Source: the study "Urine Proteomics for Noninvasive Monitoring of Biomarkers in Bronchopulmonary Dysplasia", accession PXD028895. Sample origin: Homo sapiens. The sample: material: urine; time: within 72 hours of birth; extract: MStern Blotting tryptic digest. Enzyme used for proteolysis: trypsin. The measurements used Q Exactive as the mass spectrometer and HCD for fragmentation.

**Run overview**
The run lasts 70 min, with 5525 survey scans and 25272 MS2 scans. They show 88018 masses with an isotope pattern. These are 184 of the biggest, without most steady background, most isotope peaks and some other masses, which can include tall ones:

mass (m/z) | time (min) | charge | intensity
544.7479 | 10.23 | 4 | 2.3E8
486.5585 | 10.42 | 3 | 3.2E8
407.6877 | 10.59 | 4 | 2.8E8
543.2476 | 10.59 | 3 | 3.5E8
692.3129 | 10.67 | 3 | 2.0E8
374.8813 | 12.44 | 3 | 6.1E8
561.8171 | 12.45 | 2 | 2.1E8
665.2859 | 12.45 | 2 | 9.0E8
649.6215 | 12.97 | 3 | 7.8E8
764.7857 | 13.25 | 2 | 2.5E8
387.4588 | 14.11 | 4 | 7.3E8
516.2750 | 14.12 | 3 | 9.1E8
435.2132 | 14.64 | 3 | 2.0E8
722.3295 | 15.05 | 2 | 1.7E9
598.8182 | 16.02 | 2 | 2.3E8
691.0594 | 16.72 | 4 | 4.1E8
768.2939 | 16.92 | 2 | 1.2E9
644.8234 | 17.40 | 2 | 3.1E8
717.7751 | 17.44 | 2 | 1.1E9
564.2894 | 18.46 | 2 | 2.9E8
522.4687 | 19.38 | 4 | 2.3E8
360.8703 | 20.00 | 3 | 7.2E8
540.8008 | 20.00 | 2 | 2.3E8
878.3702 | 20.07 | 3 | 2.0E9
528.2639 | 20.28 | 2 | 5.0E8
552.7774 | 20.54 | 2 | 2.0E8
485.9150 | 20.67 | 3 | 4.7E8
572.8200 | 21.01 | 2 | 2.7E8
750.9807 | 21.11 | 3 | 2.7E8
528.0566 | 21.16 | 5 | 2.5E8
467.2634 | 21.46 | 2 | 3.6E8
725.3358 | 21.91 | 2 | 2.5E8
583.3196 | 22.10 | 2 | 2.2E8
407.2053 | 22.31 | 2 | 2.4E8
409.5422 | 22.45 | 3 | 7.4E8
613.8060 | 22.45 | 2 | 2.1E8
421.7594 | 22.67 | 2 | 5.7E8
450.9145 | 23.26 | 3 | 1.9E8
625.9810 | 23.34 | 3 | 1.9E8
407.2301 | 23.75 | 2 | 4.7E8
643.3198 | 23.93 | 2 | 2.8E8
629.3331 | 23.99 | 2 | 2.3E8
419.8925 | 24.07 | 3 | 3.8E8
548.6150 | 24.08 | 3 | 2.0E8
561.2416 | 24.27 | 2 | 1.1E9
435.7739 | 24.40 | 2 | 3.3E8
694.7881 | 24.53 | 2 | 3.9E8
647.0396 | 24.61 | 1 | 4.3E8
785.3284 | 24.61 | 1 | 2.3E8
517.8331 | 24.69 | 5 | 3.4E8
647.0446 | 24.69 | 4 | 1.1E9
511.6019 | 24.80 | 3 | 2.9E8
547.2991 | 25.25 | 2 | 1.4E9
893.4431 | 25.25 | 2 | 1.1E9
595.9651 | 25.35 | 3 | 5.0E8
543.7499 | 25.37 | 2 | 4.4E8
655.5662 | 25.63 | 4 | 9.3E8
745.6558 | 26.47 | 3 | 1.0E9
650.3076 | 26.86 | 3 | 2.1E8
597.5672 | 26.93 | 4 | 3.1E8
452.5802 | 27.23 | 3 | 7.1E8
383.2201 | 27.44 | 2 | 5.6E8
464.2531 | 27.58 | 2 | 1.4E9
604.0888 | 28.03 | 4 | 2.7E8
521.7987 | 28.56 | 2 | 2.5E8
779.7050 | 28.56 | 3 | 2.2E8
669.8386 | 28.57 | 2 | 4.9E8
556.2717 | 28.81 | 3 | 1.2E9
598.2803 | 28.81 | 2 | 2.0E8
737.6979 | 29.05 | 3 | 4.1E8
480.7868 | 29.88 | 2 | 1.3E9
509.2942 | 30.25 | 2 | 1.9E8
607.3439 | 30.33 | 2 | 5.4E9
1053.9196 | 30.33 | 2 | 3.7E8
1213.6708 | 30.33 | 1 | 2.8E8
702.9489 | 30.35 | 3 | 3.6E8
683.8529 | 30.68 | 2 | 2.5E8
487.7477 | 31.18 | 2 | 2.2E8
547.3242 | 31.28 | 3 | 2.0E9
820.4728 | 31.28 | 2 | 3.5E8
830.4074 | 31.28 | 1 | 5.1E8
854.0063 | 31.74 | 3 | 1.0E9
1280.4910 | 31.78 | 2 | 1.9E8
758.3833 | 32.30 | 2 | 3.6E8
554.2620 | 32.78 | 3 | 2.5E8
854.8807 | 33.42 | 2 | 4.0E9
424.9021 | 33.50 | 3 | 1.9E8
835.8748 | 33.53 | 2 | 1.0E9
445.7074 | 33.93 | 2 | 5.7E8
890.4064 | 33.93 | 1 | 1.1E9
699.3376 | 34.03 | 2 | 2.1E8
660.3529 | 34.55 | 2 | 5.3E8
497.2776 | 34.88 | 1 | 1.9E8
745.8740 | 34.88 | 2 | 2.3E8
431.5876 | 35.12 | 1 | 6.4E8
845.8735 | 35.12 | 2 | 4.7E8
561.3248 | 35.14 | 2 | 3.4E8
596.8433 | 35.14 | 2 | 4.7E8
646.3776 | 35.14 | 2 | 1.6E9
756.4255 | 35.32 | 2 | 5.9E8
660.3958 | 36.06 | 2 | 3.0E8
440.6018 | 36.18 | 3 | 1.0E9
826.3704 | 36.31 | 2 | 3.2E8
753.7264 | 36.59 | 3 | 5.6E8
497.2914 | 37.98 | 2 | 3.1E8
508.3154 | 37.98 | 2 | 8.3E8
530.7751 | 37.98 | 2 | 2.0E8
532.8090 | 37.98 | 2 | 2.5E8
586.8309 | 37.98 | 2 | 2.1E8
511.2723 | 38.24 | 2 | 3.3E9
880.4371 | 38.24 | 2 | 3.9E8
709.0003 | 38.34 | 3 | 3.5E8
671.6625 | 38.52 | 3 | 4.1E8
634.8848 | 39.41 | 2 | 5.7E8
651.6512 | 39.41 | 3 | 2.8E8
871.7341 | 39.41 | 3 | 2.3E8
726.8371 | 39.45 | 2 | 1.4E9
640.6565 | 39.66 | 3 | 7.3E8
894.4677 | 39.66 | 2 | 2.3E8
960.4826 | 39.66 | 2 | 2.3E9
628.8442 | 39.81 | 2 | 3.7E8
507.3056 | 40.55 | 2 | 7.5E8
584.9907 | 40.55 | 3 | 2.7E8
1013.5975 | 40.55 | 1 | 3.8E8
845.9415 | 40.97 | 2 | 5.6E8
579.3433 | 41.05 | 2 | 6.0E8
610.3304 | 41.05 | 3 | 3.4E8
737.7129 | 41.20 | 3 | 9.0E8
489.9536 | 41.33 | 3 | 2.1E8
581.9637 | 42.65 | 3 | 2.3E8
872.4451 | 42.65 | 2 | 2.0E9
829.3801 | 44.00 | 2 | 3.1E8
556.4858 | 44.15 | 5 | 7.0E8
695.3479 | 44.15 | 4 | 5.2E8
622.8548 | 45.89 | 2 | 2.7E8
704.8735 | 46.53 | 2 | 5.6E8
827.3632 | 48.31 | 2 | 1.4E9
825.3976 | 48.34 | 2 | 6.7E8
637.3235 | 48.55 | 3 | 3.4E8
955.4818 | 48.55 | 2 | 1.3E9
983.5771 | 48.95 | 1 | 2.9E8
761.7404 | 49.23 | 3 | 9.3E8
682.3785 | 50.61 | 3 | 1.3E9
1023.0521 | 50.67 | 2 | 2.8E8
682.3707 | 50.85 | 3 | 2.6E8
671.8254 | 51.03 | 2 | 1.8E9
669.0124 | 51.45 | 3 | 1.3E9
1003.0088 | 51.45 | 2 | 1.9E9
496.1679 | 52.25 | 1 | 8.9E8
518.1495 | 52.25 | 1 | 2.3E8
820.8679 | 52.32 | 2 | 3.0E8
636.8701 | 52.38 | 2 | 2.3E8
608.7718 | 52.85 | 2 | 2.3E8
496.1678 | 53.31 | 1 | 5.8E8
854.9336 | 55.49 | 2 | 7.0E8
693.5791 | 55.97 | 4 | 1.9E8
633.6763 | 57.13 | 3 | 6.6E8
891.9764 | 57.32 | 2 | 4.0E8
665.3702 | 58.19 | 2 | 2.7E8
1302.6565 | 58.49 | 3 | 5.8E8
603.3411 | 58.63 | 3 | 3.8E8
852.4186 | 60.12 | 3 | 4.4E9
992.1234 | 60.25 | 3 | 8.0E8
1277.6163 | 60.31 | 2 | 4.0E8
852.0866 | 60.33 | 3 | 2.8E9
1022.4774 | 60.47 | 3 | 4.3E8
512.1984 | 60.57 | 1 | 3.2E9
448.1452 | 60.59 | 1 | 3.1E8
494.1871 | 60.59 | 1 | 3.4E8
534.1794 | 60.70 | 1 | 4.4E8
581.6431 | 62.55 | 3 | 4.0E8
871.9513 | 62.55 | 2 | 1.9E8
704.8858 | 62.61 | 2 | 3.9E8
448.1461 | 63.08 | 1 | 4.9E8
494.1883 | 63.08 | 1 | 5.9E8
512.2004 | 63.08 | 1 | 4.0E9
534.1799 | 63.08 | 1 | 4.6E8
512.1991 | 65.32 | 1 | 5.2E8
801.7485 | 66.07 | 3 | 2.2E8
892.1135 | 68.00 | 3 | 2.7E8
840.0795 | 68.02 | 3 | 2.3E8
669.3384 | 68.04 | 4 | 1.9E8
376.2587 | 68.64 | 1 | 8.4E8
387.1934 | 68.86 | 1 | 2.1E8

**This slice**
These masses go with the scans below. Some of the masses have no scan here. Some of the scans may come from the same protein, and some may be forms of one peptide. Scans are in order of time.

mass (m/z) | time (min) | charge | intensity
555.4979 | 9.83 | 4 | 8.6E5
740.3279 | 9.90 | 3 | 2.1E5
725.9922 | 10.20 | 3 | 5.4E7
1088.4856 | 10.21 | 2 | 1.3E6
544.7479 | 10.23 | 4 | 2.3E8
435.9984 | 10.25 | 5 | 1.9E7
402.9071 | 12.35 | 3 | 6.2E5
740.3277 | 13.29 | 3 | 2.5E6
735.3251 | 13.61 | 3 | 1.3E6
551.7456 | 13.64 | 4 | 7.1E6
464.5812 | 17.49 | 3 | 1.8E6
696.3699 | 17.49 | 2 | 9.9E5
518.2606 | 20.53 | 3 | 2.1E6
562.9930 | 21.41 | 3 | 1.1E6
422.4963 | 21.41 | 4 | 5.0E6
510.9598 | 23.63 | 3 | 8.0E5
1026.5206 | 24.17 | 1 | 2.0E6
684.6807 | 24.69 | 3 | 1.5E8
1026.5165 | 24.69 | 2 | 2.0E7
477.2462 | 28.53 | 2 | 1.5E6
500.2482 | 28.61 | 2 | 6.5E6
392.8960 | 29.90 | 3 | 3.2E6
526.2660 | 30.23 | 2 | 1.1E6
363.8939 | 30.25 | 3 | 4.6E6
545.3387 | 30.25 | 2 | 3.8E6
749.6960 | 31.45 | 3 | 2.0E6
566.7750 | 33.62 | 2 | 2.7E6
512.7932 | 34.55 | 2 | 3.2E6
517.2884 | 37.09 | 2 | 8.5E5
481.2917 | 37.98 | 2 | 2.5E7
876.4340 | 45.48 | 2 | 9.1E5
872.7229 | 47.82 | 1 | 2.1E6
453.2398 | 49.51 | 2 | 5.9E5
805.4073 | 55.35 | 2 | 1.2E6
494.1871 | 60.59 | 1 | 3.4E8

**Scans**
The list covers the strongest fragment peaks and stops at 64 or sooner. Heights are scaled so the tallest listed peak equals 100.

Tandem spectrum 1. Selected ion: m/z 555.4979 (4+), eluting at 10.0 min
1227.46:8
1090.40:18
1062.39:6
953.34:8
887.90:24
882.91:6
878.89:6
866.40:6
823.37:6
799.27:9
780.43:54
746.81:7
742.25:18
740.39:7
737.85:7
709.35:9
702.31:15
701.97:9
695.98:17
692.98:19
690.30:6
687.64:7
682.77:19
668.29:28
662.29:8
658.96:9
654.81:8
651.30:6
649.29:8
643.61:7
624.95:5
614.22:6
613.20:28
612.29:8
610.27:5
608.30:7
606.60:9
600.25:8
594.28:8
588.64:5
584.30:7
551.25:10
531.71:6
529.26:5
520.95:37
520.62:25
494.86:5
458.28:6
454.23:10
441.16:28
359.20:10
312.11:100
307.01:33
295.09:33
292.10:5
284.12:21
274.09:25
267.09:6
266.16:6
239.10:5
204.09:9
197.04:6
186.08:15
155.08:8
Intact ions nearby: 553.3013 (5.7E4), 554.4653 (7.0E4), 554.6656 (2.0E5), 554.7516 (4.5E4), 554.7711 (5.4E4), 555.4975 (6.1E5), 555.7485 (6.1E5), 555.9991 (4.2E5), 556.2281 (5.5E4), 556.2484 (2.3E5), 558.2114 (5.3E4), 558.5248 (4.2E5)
Identified fragments:
312.11,b2 +(+43.01)-MH
441.16,b3 +E
613.20,b5 +GD
742.25,b6 +E
799.27,b7 +G
953.34,b9 +PG
1090.40,b10 +H
1227.46,b11 +H
682.77,b12^2 +H
746.81,b13^2 +K
649.29,b18^3
668.29,b19^3 +G
701.97,b20^3 +T
612.29,y7-H2O
709.35,y8-H2O
284.12,a2
551.25,precursor-NH3^4
454.23,internal PGLGE
702.31,b20^3+i
Best hit: (+43.01)-MHEGDEGPGHHHKPGLGEGTP (prob. 0.90)
From: Protein S100-A9 (S100A9, P06702)

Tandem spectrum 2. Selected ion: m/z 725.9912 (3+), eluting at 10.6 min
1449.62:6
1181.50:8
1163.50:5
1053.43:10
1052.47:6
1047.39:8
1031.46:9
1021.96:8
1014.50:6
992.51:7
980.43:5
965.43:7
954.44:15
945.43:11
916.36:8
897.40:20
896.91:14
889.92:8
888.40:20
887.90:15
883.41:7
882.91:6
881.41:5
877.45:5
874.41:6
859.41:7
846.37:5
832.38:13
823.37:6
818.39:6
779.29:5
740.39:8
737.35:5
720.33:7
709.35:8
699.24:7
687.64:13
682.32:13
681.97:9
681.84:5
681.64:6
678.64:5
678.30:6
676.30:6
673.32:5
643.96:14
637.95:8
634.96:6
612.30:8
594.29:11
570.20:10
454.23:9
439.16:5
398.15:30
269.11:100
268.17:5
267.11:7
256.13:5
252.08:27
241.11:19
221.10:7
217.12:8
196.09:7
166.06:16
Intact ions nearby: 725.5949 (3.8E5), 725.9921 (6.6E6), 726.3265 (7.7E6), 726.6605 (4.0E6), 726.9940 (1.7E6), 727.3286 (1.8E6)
Against scan 1, this peptide measures about 43.01 Da lighter. Moved by the same mass: scan 1's b2 to 269.11, b3 to 398.15, b5 to 570.20, b6 to 699.24, b10 to 1047.39.
Identified fragments:
217.12,y2 +TP
992.51,y10
889.92,y18^2
954.44,y19^2 +E
682.32,y20^3 +H
269.11,b2 +MH
398.15,b3 +E
570.20,b5 +GD
699.24,b6 +E
1047.39,b10
1449.62,b13 +HHK
980.43,b19^2
256.13,y3-H2O
612.30,y7-H2O
709.35,y8-H2O
881.41,y18-NH3^2
945.43,y19-H2O^2
1021.96,b20-H2O^2
241.11,a2
720.33,precursor-NH3^3
267.11,internal HE
268.17,internal PGL
439.16,internal HEGD
454.23,internal PGLGE
Best hit: MHEGDEGPGHHHKPGLGEGTP (prob. 0.90)
From: Protein S100-A9 (S100A9, P06702)

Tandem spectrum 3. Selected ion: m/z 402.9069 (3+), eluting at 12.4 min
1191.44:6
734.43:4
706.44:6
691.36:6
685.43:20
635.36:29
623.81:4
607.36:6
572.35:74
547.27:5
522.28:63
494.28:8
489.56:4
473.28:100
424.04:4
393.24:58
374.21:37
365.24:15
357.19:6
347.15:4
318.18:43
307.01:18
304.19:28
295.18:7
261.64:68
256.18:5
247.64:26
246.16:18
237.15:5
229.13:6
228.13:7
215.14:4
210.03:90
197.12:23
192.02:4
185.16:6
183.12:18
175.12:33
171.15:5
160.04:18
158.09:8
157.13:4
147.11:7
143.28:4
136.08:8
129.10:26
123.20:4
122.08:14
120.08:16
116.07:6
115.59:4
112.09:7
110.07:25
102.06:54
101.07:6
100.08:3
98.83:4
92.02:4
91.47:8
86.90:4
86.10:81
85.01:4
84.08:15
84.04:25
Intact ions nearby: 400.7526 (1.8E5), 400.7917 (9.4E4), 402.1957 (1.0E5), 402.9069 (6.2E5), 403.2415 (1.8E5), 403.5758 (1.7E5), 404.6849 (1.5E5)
Identified fragments:
175.12,y1 +R
246.16,y2 +A
374.21,y3 +Q
473.28,y4 +V
237.15,y4^2
572.35,y5 +V
685.43,y6 +L
256.18,b2 +RV
393.24,b3 +H
197.12,b3^2
522.28,b4 +E
261.64,b4^2
635.36,b5 +L
318.18,b5^2
734.43,b6 +V
158.09,y1-NH3
229.13,y2-NH3
357.19,y3-NH3
365.24,a3
494.28,a4
607.36,a5
706.44,a6
228.13,internal VQ
84.04,E-H2O immonium
86.10,L/I immonium
101.07,Q immonium
102.06,E immonium
110.07,H immonium
112.09,R-NH3 immonium
Best hit: RVHELVVQAR (prob. 0.99)
From: Protocadherin-16 (DCHS1, Q96JQ0)

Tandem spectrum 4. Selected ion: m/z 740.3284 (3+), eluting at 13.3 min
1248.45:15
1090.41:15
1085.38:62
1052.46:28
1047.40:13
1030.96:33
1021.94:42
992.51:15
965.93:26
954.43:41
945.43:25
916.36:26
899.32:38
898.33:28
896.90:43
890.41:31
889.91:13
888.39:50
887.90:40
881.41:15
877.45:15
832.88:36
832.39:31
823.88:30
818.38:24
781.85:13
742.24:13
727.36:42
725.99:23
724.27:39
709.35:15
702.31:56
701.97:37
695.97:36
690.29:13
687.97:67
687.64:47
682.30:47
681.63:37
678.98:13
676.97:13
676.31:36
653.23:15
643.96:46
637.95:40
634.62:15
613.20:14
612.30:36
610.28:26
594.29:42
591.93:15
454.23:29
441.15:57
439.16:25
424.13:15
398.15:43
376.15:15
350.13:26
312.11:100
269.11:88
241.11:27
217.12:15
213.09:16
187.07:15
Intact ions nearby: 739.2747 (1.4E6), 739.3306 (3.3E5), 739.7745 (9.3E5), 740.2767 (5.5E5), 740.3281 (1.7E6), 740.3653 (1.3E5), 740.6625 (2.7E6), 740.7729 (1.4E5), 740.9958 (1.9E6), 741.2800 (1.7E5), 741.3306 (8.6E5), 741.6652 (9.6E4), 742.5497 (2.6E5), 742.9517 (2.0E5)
Identified fragments:
217.12,y2 +TP
727.36,y8
992.51,y10 +HK
889.91,y18^2
954.43,y19^2 +E
312.11,b2 +(+43.01)-MH
441.15,b3 +E
613.20,b5 +GD
742.24,b6 +E
1090.41,b10
1052.46,b20^2
612.30,y7-H2O
709.35,y8-H2O
945.43,y19-H2O^2
439.16,internal HEGD
454.23,internal PGLGE
Best hit: (+43.01)-MHEGDEGPGHHHKPGLGEGTP (prob. 0.40)
From: Protein S100-A9 (S100A9, P06702), if the peptide is right

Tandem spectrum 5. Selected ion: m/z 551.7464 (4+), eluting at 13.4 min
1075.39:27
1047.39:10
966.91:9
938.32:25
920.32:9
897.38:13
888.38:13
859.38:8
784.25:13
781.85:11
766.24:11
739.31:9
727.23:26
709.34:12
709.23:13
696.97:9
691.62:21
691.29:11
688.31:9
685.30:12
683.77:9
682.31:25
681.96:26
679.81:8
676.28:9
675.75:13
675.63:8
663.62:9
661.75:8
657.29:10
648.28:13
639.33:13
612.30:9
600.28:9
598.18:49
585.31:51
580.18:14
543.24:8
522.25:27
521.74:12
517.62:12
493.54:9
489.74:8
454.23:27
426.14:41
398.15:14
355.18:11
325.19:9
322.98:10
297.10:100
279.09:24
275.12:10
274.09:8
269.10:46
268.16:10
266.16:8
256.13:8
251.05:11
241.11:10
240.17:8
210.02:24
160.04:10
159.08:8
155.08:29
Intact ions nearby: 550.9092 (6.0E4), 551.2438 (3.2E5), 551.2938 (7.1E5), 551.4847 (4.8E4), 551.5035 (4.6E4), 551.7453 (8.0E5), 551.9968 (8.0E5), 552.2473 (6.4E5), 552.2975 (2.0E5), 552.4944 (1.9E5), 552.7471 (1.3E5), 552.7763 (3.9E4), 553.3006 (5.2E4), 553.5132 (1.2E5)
Against scan 2, this peptide measures about 28.00 Da heavier. The peaks in common include scan 2's y20^3. Shifted by that mass: that scan's b6 to 727.23, b10 to 1075.39.
Identified fragments:
682.31,y20^3
160.04,b1 +(+27.99)-M
297.10,b2 +H
426.14,b3 +E
598.18,b5 +GD
727.23,b6 +E
784.25,b7 +G
938.32,b9 +PG
1075.39,b10 +H
739.31,b13^2 +HHK
696.97,b20^3
256.13,y3-H2O
612.30,y7-H2O
709.34,y8-H2O
279.09,b2-H2O
580.18,b5-H2O
709.23,b6-H2O
766.24,b7-H2O
920.32,b9-H2O
269.10,a2
398.15,a3
1047.39,a10
155.08,internal GP
159.08,internal GT
266.16,internal HK
268.16,internal PGL
275.12,internal HH
325.19,internal PGLG
454.23,internal PGLGE
Best hit: (+27.99)-MHEGDEGPGHHHKPGLGEGTP (prob. 0.90)
From: Protein S100-A9 (S100A9, P06702)

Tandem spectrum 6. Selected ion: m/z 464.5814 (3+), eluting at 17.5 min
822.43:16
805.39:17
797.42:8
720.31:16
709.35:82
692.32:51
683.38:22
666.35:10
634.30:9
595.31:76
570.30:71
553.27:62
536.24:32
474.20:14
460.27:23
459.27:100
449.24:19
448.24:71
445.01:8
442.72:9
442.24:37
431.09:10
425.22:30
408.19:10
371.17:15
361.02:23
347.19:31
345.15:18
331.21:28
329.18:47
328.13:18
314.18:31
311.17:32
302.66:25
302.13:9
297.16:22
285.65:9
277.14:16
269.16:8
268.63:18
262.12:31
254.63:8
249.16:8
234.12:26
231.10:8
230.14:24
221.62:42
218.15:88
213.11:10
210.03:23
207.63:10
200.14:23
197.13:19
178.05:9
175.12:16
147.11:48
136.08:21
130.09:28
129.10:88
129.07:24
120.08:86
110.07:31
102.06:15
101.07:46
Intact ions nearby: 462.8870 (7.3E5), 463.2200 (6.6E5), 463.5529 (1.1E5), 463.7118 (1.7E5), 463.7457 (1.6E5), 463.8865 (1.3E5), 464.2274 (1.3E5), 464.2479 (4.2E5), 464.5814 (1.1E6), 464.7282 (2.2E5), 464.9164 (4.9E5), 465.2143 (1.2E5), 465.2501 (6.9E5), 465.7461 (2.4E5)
Identified fragments:
147.11,y1 +K
218.15,y2 +A
347.19,y3 +E
448.24,y4 +T
595.31,y5 +F
709.35,y6 +N
822.43,y7 +L
200.14,b2 +KA
314.18,b3 +N
442.24,b4 +Q
221.62,b4^2
570.30,b5 +Q
285.65,b5^2
683.38,b6 +L
797.42,b7 +N
129.10,y1-H2O
130.09,y1-NH3
329.18,y3-H2O
692.32,y6-NH3
297.16,b3-NH3
425.22,b4-NH3
213.11,b4-NH3^2
553.27,b5-NH3
277.14,b5-NH3^2
666.35,b6-NH3
231.10,internal TE
234.12,internal NF-CO
262.12,internal NF
302.13,internal TEA
371.17,internal NQQ
101.07,Q immonium
102.06,E immonium
120.08,F immonium
Best hit: KANQQLNFTEAK (prob. 0.99)
From: Lymphatic vessel endothelial hyaluronic acid receptor 1 (LYVE1, Q9Y5Y7)

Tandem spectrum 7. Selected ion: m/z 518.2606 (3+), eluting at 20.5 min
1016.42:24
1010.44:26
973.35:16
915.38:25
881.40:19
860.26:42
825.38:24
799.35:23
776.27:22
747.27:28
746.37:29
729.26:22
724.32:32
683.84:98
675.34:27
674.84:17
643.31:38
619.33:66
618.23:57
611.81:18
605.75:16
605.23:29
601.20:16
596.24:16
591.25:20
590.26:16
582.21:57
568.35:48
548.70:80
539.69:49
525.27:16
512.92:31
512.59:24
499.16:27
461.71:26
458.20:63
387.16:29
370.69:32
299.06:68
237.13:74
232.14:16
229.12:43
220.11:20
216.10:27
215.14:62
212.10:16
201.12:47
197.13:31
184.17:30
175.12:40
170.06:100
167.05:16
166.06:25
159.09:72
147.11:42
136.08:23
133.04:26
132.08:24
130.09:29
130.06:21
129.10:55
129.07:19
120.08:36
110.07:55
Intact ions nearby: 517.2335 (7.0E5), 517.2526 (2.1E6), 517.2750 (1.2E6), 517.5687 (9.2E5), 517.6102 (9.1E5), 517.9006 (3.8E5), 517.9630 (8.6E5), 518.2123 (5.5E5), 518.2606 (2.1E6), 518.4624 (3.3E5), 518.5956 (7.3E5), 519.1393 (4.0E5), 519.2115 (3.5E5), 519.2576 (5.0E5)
Identified fragments:
147.11,y1 +K
568.35,y6
619.33,y12^2
683.84,y13^2 +E
129.10,y1-H2O
130.09,y1-NH3
674.84,y13-H2O^2
675.34,y13-NH3^2
590.26,b11-NH3^2
512.59,precursor-NH3^3
133.04,C(cam) immonium
159.09,W immonium
512.92,precursor-NH3^3+i
Best hit: WEC(+57.02)NRPAAPGGPLK (prob. 0.90)
From: Ephrin-A2 (EFNA2, O43921)

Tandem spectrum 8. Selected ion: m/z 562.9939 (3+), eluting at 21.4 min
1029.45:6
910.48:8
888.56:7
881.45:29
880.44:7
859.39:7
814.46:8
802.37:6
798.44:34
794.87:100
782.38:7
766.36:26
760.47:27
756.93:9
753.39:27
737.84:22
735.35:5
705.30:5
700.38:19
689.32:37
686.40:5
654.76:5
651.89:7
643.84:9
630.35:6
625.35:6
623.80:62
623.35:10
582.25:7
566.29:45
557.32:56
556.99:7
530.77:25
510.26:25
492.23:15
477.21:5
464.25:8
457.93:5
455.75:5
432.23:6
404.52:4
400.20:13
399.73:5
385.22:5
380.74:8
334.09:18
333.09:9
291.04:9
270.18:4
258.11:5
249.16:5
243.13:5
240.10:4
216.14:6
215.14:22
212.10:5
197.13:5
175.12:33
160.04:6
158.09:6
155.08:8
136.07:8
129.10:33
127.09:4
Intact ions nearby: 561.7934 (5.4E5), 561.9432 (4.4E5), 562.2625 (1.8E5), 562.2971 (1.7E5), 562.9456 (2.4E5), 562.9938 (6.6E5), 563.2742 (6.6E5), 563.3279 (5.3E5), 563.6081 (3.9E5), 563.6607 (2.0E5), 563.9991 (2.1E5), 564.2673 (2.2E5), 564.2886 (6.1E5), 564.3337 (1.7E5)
Identified fragments:
175.12,y1 +R
760.47,y6
380.74,y6^2
888.56,y7 +K
651.89,y10^2 +REE
385.22,b3 +RLD
400.20,b6^2 +REE
464.25,b7^2 +K
643.84,b10^2 +PVY
700.38,b11^2 +I
756.93,b12^2 +L
158.09,y1-NH3
127.09,b2-NH3^2
782.38,b6-NH3
910.48,b7-NH3
455.75,b7-NH3^2
556.99,precursor-H2O^3
557.32,precursor-NH3^3
136.07,Y immonium
Best hit: RLDREEKPVYILR (prob. 0.99)
From: Cadherin-6 (CDH6, P55285)

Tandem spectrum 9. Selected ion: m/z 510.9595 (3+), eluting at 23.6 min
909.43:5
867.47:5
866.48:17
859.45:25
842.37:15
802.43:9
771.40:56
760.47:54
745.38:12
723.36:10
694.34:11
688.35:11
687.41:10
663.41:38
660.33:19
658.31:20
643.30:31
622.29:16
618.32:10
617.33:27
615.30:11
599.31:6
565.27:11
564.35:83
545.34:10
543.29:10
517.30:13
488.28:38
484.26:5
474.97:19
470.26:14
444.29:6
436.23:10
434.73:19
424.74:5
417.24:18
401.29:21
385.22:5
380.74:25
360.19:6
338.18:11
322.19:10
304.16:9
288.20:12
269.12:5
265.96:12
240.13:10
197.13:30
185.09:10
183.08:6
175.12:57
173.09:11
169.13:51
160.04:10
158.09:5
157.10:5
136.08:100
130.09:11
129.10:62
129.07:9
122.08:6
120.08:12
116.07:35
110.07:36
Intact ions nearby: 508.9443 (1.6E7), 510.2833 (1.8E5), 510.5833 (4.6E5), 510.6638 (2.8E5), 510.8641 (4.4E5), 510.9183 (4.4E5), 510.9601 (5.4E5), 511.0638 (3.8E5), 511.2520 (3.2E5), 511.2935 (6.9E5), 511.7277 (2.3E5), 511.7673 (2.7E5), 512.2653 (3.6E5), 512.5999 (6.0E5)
Compared with scan 8, the neutral mass is about 156.10 Da lighter. The peaks in common include scan 8's y1, y6 and y6^2.
Identified fragments:
175.12,y1 +R
288.20,y2 +L
401.29,y3 +I
564.35,y4 +Y
663.41,y5 +V
760.47,y6 +P
380.74,y6^2
385.22,b3 +LDR
643.30,b5 +EE
771.40,b6 +K
434.73,b7^2 +P
484.26,b8^2 +V
158.09,y1-NH3
169.13,internal PV-CO
197.13,internal PV
360.19,internal PVY
543.29,internal REEK
136.08,Y immonium
Best hit: LDREEKPVYILR (prob. 0.99)
From: Cadherin-6 (CDH6, P55285)

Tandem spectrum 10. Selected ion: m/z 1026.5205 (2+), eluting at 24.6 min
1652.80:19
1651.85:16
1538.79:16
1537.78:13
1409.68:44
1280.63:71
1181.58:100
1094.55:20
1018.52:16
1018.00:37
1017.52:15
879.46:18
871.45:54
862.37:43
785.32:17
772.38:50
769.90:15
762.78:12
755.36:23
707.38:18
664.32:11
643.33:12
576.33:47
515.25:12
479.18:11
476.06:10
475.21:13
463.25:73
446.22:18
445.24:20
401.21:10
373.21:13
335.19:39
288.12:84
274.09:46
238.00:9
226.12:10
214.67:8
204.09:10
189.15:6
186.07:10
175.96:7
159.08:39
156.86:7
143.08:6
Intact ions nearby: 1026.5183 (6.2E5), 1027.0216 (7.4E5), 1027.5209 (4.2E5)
Identified fragments:
335.19,y3 +TSK
463.25,y4 +Q
576.33,y5 +I
707.38,y6 +M
879.46,y8 +TA
1094.55,y10 +TN
1181.58,y11 +S
1280.63,y12 +V
1409.68,y13 +E
1537.78,y14 +K
1651.85,y15 +N
159.08,b2 +SA
288.12,b3 +E
401.21,b4 +L
515.25,b5 +N
643.33,b6 +K
772.38,b7 +E
871.45,b8 +V
445.24,y4-H2O
446.22,y4-NH3
755.36,b7-NH3
664.32,b13-H2O^2
373.21,a4
1017.52,precursor-H2O^2
1018.00,precursor-NH3^2
1538.79,y14+i
Best hit: SAELNKEVSTNTAMIQTSK (prob. 0.99)
From: Keratin, type I cytoskeletal 13 (KRT13, P13646) (or a close relative), a common contaminant

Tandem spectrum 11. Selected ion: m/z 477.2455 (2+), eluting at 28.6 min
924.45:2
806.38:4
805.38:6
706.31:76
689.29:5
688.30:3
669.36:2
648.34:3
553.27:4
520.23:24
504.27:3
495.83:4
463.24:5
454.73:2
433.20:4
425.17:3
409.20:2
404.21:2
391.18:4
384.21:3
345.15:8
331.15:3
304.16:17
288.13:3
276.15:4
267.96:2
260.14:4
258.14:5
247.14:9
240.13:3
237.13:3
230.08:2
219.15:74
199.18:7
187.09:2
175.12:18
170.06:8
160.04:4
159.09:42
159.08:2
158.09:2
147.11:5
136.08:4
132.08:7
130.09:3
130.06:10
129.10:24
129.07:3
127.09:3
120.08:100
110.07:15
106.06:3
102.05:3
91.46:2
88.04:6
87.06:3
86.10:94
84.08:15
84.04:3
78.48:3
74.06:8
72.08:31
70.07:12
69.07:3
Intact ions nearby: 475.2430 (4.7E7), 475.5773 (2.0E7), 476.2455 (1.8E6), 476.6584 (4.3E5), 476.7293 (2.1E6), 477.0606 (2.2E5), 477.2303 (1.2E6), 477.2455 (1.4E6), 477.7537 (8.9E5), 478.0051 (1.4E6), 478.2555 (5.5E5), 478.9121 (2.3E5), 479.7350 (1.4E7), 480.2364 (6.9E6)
Identified fragments: none made
Best hit: unassigned

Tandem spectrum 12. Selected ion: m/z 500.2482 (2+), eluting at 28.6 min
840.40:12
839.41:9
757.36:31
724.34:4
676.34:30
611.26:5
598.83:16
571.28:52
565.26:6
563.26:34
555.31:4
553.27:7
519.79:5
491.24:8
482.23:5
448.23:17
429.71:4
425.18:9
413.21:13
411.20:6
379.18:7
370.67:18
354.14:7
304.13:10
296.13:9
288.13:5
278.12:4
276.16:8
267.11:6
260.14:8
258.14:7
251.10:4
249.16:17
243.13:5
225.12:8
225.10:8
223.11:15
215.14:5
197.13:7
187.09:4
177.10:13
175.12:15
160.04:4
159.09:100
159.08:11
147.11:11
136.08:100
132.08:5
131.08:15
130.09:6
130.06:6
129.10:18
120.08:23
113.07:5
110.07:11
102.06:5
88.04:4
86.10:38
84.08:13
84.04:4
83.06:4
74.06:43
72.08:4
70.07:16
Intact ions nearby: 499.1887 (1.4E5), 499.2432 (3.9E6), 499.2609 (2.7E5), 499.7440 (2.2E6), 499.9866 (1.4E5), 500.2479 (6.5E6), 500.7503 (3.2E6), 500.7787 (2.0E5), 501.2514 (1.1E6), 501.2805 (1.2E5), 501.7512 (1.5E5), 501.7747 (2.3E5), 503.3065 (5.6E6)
Identified fragments:
147.11,y1 +K
276.16,y2 +E
413.21,y3 +H
571.28,y5 +AS
757.36,y6 +W
379.18,y6^2
429.71,y7^2 +T
243.13,b2 +(+27.99)-LT
724.34,b6
129.10,y1-H2O
130.09,y1-NH3
258.14,y2-H2O
482.23,y4-H2O
553.27,y5-H2O
370.67,y6-NH3^2
840.40,y7-H2O
225.12,b2-H2O
411.20,b3-H2O
215.14,a2
491.24,precursor-H2O^2
131.08,internal AS-CO
159.08,internal AS
225.10,internal SH
260.14,internal TW-CO
267.11,internal HE
278.12,internal ASH-H2O
288.13,internal TW
296.13,internal ASH
354.14,internal SHE
425.18,internal ASHE
74.06,T immonium
84.04,E-H2O immonium
84.08,K-NH3 immonium
86.10,L/I immonium
102.06,E immonium
110.07,H immonium
159.09,W immonium
Best hit: (+27.99)-LTWASHEK (prob. 0.85)
From: Protein S100-A9 (S100A9, P06702)

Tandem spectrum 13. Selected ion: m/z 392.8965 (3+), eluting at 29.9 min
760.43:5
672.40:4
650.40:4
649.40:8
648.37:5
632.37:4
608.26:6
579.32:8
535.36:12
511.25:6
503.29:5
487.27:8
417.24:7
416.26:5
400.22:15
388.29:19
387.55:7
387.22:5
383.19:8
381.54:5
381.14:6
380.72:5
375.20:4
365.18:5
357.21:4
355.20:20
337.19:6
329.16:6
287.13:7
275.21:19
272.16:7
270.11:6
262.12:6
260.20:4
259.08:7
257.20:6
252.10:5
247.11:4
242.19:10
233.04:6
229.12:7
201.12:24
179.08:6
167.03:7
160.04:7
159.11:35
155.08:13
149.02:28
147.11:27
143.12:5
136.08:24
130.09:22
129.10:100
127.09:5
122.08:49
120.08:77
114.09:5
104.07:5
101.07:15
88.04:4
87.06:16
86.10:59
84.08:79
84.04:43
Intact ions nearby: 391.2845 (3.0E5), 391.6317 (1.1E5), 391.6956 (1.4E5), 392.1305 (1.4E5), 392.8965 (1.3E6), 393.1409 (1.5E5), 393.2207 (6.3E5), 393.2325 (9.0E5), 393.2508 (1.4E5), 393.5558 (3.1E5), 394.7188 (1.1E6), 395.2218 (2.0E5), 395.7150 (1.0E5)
Identified fragments:
147.11,y1 +K
275.21,y2 +K
388.29,y3 +L
535.36,y4 +F
649.40,y5 +N
503.29,y8^2 +DLQ
287.13,b2 +(+43.01)-KD
400.22,b3 +L
129.10,y1-H2O
130.09,y1-NH3
257.20,y2-H2O
632.37,y5-NH3
760.43,y6-NH3
380.72,y6-NH3^2
270.11,b2-NH3
383.19,b3-NH3
511.25,b4-NH3
387.22,precursor-NH3^3
375.20,internal NFL
84.04,Q-NH3 immonium
84.08,K-NH3 immonium
86.10,L/I immonium
87.06,N immonium
88.04,D immonium
101.07,Q immonium
120.08,F immonium
387.55,precursor-NH3^3+i
Best hit: (+43.01)-KDLQNFLKK (prob. 0.90)
From: Protein S100-A9 (S100A9, P06702)

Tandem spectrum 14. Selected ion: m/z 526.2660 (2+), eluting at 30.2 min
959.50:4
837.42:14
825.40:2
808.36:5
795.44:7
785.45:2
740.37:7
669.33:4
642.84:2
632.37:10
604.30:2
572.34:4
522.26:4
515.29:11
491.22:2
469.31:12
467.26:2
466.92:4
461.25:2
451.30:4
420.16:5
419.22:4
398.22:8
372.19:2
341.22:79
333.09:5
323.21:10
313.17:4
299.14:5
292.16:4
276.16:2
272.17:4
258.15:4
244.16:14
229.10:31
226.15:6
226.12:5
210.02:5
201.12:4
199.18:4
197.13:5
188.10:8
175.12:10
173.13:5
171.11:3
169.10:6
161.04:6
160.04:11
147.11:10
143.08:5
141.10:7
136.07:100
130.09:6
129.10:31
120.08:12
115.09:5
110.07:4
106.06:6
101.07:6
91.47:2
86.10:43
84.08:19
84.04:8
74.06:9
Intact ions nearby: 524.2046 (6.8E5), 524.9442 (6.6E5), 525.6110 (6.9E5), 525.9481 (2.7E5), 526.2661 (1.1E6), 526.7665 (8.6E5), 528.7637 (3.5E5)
Identified fragments:
147.11,y1 +K
244.16,y2 +P
341.22,y3 +P
469.31,y4 +K
632.37,y5 +Y
795.44,y6 +Y
398.22,y6^2
420.16,b3 +C(+39.99)IY
129.10,y1-H2O
130.09,y1-NH3
226.15,y2-H2O
323.21,y3-H2O
451.30,y4-H2O
229.10,a2
292.16,internal YK
84.08,K-NH3 immonium
86.10,L/I immonium
136.07,Y immonium
Best hit: C(+39.99)IYYKPPK (prob. 0.75)
From: Leukocyte-associated immunoglobulin-like receptor 1 (LAIR1, Q6GTX8), if the peptide is right

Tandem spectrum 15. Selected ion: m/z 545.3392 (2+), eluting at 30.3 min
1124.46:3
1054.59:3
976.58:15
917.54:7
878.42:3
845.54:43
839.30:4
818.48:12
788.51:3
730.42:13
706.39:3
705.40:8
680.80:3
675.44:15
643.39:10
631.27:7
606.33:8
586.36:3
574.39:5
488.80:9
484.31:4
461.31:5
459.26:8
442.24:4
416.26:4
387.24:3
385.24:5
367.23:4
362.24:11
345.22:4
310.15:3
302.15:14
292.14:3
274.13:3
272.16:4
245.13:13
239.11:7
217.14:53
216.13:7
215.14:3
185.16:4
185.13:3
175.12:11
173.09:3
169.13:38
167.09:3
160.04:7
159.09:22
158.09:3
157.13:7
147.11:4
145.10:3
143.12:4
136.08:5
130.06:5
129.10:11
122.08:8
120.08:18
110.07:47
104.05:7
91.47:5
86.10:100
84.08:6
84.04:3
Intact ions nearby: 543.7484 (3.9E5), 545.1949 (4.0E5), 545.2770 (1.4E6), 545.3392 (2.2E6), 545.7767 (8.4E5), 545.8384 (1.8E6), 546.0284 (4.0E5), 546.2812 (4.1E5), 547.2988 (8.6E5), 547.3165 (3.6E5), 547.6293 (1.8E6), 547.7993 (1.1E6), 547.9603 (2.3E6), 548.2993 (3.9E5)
Identified fragments:
147.11,y1 +K
362.24,y3 +SK
461.31,y4 +V
574.39,y5 +L
675.44,y6 +T
788.51,y7 +I
845.54,y8 +G
976.58,y9 +M
488.80,y9^2
245.13,b2 +IM
302.15,b3 +G
129.10,y1-H2O
217.14,a2
215.14,internal IT
216.13,internal SK
272.16,internal GIT
385.24,internal GITL
84.08,K-NH3 immonium
86.10,L/I immonium
104.05,M immonium
Best hit: IMGITLVSKK (prob. 0.99)
From: Lymphatic vessel endothelial hyaluronic acid receptor 1 (LYVE1, Q9Y5Y7)

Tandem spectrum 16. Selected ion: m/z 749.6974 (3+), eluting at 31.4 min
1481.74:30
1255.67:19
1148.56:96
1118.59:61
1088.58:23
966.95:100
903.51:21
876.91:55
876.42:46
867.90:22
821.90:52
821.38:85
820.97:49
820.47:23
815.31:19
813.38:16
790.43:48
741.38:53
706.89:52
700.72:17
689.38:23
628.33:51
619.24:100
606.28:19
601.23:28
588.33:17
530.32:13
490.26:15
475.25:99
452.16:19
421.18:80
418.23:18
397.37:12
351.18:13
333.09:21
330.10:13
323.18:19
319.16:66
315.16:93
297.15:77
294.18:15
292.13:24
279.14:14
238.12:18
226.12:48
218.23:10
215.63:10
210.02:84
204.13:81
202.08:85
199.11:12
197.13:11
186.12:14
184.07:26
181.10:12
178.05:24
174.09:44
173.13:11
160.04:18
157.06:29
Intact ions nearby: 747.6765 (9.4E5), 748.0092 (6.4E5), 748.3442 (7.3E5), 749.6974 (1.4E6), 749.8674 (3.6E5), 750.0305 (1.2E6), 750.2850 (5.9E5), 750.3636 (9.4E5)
Identified fragments:
204.13,y2 +GK
319.16,y3 +D
418.23,y4 +V
475.25,y5 +G
588.33,y6 +L
689.38,y7 +T
790.43,y8 +T
903.51,y9 +L
1118.59,y11 +SQ
1255.67,y12 +H
628.33,y12^2
1481.74,y14 +PE
741.38,y14^2
821.38,y15^2 +C(+57.02)
966.95,y17^2 +YQ
202.08,b2 +NS
315.16,b3 +I
606.28,b5 +YQ
186.12,y2-H2O
876.42,y16-H2O^2
876.91,y16-NH3^2
184.07,b2-H2O
297.15,b3-H2O
174.09,a2
292.13,internal YQ
452.16,internal YQC(+57.02)
Best hit: NSIYQC(+57.02)PEHSQLTTLGVDGK (prob. 0.99)
From: Apolipoprotein M (APOM, O95445)

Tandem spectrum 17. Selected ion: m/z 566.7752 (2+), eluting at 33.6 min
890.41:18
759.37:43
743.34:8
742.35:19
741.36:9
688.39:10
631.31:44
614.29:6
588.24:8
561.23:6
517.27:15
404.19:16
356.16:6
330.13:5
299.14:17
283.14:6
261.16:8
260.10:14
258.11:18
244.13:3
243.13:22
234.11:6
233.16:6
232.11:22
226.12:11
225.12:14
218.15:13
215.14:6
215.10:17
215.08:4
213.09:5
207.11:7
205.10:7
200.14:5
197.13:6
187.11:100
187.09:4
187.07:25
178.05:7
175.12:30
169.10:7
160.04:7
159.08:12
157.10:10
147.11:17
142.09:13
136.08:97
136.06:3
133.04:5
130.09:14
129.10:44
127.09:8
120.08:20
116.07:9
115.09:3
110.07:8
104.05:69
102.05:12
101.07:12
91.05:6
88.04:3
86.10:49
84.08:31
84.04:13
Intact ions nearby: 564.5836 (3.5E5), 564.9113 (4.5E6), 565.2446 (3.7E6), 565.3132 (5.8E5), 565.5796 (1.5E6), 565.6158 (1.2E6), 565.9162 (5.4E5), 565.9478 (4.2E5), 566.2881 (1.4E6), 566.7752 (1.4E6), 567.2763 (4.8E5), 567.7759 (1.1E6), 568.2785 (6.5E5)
Identified fragments:
175.12,y1 +R
404.19,y3 +ND
517.27,y4 +L
631.31,y5 +N
759.37,y6 +Q
890.41,y7 +M
142.09,b1 +(+27.99)-I
243.13,b2 +T
614.29,y5-NH3
741.36,y6-H2O
742.35,y6-NH3
225.12,b2-H2O
356.16,b3-H2O
215.14,a2
84.04,Q-NH3 immonium
86.10,L/I immonium
88.04,D immonium
101.07,Q immonium
104.05,M immonium
Best hit: (+27.99)-ITMQNLNDR (prob. 0.75); (+27.99)-LTMQNLNDR (prob. 0.10)
From: Keratin, type I cytoskeletal 13 (KRT13, P13646) (or a close relative), a common contaminant

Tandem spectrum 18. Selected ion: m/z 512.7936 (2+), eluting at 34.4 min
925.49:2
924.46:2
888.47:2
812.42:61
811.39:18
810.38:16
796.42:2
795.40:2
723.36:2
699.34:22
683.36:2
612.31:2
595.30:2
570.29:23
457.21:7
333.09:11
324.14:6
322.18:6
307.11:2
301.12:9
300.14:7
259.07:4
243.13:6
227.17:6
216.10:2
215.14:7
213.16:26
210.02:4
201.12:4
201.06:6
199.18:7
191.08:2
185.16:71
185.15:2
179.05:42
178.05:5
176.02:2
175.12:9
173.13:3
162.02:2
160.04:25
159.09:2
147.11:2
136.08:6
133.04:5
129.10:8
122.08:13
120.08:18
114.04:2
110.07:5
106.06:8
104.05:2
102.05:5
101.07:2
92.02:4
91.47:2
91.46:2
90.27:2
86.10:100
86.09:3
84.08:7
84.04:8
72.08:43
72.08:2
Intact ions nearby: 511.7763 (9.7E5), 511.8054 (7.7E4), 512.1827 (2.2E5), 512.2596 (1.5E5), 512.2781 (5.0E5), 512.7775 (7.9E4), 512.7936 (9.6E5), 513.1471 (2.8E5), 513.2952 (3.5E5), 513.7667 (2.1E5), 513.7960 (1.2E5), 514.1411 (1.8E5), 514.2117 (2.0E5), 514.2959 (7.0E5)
Identified fragments:
175.12,y1 +R
457.21,y4 +D(-18.01)NA
570.29,y5 +I
699.34,y6 +E
812.42,y7 +L
213.16,b2 +VI
185.16,a2
199.18,internal IL-CO
215.14,internal LE-CO
227.17,internal IL
243.13,internal LE
72.08,V immonium
84.04,E-H2O immonium
86.10,L/I immonium
102.05,E immonium
Best hit: VILEID(-18.01)NAR (prob. 0.85)
From: Keratin, type I cytoskeletal 13 (KRT13, P13646) (or a close relative), a common contaminant

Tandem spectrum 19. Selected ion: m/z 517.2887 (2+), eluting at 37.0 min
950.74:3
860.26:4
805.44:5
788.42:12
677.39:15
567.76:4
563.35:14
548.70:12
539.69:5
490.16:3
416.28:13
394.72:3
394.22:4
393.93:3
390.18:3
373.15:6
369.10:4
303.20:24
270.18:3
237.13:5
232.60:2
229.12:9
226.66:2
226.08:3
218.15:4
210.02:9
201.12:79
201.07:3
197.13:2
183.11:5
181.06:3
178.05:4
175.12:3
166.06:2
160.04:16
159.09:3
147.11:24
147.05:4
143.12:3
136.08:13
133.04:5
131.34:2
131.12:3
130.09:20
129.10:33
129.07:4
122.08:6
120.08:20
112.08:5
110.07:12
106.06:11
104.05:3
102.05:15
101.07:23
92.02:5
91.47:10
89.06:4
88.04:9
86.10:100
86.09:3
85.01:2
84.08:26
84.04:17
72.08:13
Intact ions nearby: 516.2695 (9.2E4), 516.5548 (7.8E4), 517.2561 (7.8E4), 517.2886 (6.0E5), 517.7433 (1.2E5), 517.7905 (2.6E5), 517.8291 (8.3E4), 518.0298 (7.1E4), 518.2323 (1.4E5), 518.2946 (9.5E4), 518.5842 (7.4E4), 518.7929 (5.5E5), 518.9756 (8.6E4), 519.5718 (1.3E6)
Identified fragments:
147.11,y1 +K
303.20,y2 +K(+27.99)
416.28,y3 +L
563.35,y4 +F
677.39,y5 +N
805.44,y6 +Q
229.12,b2 +DL
129.10,y1-H2O
130.09,y1-NH3
788.42,y6-NH3
394.72,y6-NH3^2
88.04,a1
201.12,a2
270.18,internal LK(+27.99)
84.04,Q-NH3 immonium
84.08,K-NH3 immonium
86.10,L/I immonium
101.07,Q immonium
120.08,F immonium
Best hit: DLQNFLK(+27.99)K (prob. 0.90)
From: Protein S100-A9 (S100A9, P06702)

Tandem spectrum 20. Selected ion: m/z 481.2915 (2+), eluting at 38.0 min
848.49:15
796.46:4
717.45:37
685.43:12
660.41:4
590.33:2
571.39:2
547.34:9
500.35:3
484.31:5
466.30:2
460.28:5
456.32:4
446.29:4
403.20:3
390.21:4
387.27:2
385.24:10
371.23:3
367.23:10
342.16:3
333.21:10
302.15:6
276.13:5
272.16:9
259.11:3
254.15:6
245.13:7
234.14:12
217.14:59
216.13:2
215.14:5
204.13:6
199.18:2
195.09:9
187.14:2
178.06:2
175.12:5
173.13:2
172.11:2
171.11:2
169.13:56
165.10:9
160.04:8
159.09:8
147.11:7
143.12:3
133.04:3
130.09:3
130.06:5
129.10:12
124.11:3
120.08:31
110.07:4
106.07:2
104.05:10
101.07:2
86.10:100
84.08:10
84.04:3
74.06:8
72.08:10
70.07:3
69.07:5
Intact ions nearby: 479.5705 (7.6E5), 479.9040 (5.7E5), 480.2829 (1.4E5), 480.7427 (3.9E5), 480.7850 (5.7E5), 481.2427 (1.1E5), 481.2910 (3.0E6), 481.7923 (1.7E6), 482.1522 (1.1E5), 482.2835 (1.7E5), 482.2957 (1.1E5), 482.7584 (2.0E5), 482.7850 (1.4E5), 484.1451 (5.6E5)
Relative to scan 15, this peptide measures about 128.10 Da lighter. The peaks in common include that scan's b2, b3 and y1. Shifted by that mass: that scan's y3 to 234.14 (y2 here), y4 to 333.21 (y3 here), y5 to 446.29 (y4 here), y6 to 547.34 (y5 here), y8 to 717.45 (y7 here).
Identified fragments:
147.11,y1 +K
234.14,y2 +S
333.21,y3 +V
446.29,y4 +L
547.34,y5 +T
717.45,y7 +GI
848.49,y8 +M
245.13,b2 +IM
302.15,b3 +G
129.10,y1-H2O
130.09,y1-NH3
216.13,y2-H2O
215.14,y4-NH3^2
217.14,a2
143.12,internal GI-CO
171.11,internal GI
254.15,internal GIT-H2O
272.16,internal GIT
385.24,internal GITL
403.20,internal MGIT
72.08,V immonium
74.06,T immonium
84.08,K-NH3 immonium
86.10,L/I immonium
104.05,M immonium
Best hit: IMGITLVSK (prob. 0.99)
From: Lymphatic vessel endothelial hyaluronic acid receptor 1 (LYVE1, Q9Y5Y7)

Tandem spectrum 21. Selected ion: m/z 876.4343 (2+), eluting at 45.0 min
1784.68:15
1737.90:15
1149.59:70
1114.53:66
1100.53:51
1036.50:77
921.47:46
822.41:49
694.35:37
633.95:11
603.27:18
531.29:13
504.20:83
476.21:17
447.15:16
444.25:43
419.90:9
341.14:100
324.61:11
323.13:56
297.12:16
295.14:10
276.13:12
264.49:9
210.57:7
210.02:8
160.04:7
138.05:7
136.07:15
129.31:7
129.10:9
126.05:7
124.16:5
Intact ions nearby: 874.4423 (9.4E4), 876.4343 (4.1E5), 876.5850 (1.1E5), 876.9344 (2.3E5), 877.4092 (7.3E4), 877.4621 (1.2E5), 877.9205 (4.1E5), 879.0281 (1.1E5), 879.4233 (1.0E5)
Identified fragments:
444.25,y4
531.29,y5 +S
694.35,y6 +Y
822.41,y7 +Q
921.47,y8 +V
1036.50,y9 +D
1149.59,y10 +L
341.14,b3 +(-17.03)-QTQ
504.20,b4 +Y
603.27,b5 +V
323.13,b3-H2O
476.21,a4
136.07,Y immonium
Best hit: (-17.03)-QTQYVLDVQYSPTAR (prob. 0.99)
From: Cell adhesion molecule 4 (CADM4, Q8NFZ8)

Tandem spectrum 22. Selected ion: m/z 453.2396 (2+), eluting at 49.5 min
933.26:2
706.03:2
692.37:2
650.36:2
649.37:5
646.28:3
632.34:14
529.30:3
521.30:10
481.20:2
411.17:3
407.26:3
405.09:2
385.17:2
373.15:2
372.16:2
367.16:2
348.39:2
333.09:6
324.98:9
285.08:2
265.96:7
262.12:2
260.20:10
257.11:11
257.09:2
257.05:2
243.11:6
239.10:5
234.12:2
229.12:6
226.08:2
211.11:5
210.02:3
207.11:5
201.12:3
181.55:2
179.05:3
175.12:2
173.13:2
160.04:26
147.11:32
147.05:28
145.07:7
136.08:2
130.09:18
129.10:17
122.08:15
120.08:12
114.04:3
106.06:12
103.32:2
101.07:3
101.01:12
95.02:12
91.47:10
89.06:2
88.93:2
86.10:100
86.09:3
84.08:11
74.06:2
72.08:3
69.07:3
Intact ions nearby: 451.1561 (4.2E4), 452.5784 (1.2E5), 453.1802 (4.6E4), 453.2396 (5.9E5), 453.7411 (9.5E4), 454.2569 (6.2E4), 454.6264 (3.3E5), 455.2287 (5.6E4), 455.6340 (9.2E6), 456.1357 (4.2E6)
Identified fragments:
147.11,y1 +K
260.20,y2 +L
407.26,y3 +F
521.30,y4 +N
649.37,y5 +Q
257.11,b2 +(+27.99)-DL
385.17,b3 +Q
646.28,b5 +NF
129.10,y1-H2O
130.09,y1-NH3
632.34,y5-NH3
239.10,b2-H2O
367.16,b3-H2O
481.20,b4-H2O
229.12,a2
234.12,internal NF-CO
243.11,internal QN
262.12,internal NF
84.08,K-NH3 immonium
86.10,L/I immonium
101.07,Q immonium
120.08,F immonium
Best hit: (+27.99)-DLQNFLK (prob. 0.80)
From: Protein S100-A9 (S100A9, P06702), if the peptide is right

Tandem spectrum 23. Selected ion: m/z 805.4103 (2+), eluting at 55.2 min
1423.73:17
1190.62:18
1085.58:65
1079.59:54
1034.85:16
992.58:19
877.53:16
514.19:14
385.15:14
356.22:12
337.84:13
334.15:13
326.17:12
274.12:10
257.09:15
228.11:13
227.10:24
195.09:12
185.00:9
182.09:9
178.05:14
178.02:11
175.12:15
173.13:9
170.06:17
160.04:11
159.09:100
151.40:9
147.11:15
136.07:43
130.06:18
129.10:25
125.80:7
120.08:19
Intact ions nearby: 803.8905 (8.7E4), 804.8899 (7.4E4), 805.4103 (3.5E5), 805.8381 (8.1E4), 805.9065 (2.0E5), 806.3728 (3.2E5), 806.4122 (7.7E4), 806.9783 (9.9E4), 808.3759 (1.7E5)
Identified fragments:
147.11,y1 +K
877.53,y7
992.58,y8 +D
1079.59,y9 +S
1423.73,y12 +SEQ
274.12,b2 +WS
129.10,y1-H2O
1190.62,y10-NH3
385.15,b3-H2O
514.19,b4-NH3
356.22,internal LEL
136.07,Y immonium
159.09,W immonium
Best hit: WSEQSDYLELLVK (prob. 0.99)
From: Leukocyte-associated immunoglobulin-like receptor 1 (LAIR1, Q6GTX8)

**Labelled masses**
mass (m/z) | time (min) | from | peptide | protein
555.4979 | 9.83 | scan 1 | (+43.01)-MHEGDEGPGHHHKPGLGEGTP | S100A9
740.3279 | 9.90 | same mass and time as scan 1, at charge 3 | (+43.01)-MHEGDEGPGHHHKPGLGEGTP | S100A9
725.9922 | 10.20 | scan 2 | MHEGDEGPGHHHKPGLGEGTP | S100A9
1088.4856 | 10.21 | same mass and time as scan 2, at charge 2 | MHEGDEGPGHHHKPGLGEGTP | S100A9
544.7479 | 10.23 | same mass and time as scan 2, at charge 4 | MHEGDEGPGHHHKPGLGEGTP | S100A9
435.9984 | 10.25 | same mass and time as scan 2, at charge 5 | MHEGDEGPGHHHKPGLGEGTP | S100A9
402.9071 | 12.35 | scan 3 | RVHELVVQAR | DCHS1
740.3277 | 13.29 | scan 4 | (+43.01)-MHEGDEGPGHHHKPGLGEGTP (only a guess) | S100A9, if the peptide is right
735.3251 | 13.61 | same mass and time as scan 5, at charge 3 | (+27.99)-MHEGDEGPGHHHKPGLGEGTP | S100A9
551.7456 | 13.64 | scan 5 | (+27.99)-MHEGDEGPGHHHKPGLGEGTP | S100A9
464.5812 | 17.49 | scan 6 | KANQQLNFTEAK | LYVE1
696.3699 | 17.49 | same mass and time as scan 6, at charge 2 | KANQQLNFTEAK | LYVE1
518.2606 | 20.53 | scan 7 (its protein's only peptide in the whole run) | WEC(+57.02)NRPAAPGGPLK | EFNA2 (rests on one peptide)
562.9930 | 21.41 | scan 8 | RLDREEKPVYILR | CDH6
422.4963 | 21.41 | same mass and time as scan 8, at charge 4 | RLDREEKPVYILR | CDH6
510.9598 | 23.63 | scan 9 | LDREEKPVYILR | CDH6
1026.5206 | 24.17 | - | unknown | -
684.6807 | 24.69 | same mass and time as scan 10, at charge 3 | SAELNKEVSTNTAMIQTSK | KRT13 (or a close relative), a contaminant
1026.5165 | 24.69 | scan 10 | SAELNKEVSTNTAMIQTSK | KRT13 (or a close relative), a contaminant
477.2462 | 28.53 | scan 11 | unknown | -
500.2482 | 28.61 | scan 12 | (+27.99)-LTWASHEK | S100A9
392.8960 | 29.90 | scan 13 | (+43.01)-KDLQNFLKK | S100A9
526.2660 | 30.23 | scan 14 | C(+39.99)IYYKPPK (uncertain) | LAIR1, if the peptide is right
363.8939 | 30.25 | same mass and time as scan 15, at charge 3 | IMGITLVSKK | LYVE1
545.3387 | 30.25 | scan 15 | IMGITLVSKK | LYVE1
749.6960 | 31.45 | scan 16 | NSIYQC(+57.02)PEHSQLTTLGVDGK | APOM
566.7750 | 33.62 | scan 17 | (+27.99)-ITMQNLNDR (I or L uncertain) | KRT13 (or a close relative), a contaminant
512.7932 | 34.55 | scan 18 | VILEID(-18.01)NAR | KRT13 (or a close relative), a contaminant
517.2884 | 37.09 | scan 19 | DLQNFLK(+27.99)K | S100A9
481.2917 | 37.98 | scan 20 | IMGITLVSK | LYVE1
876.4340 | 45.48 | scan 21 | (-17.03)-QTQYVLDVQYSPTAR | CADM4
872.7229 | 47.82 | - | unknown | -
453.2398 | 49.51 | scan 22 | (+27.99)-DLQNFLK (uncertain) | S100A9, if the peptide is right
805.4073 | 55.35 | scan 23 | WSEQSDYLELLVK | LAIR1
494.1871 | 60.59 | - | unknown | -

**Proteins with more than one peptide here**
- Scans 1, 2, 5, 12, 13 and 19: 4 peptides of Protein S100-A9 (S100A9, P06702). These scans cover residues 43-51 and 86-114 of its 114 residues. Scans 4 and 22 may belong here too.
- Scans 6, 15 and 20: 3 peptides of Lymphatic vessel endothelial hyaluronic acid receptor 1 (LYVE1, Q9Y5Y7). These scans cover residues 38-58 of its 322 residues.
- Scans 8 and 9: 2 peptides of Cadherin-6 (CDH6, P55285). These scans cover residues 115-127 of its 790 residues.
- Scans 10, 17 and 18: 3 peptides of Keratin, type I cytoskeletal 13 (KRT13, P13646), a common contaminant. These scans cover residues 106-114, 176-184 and 300-318 of its 458 residues. 2 of the peptides could also come from a close relative.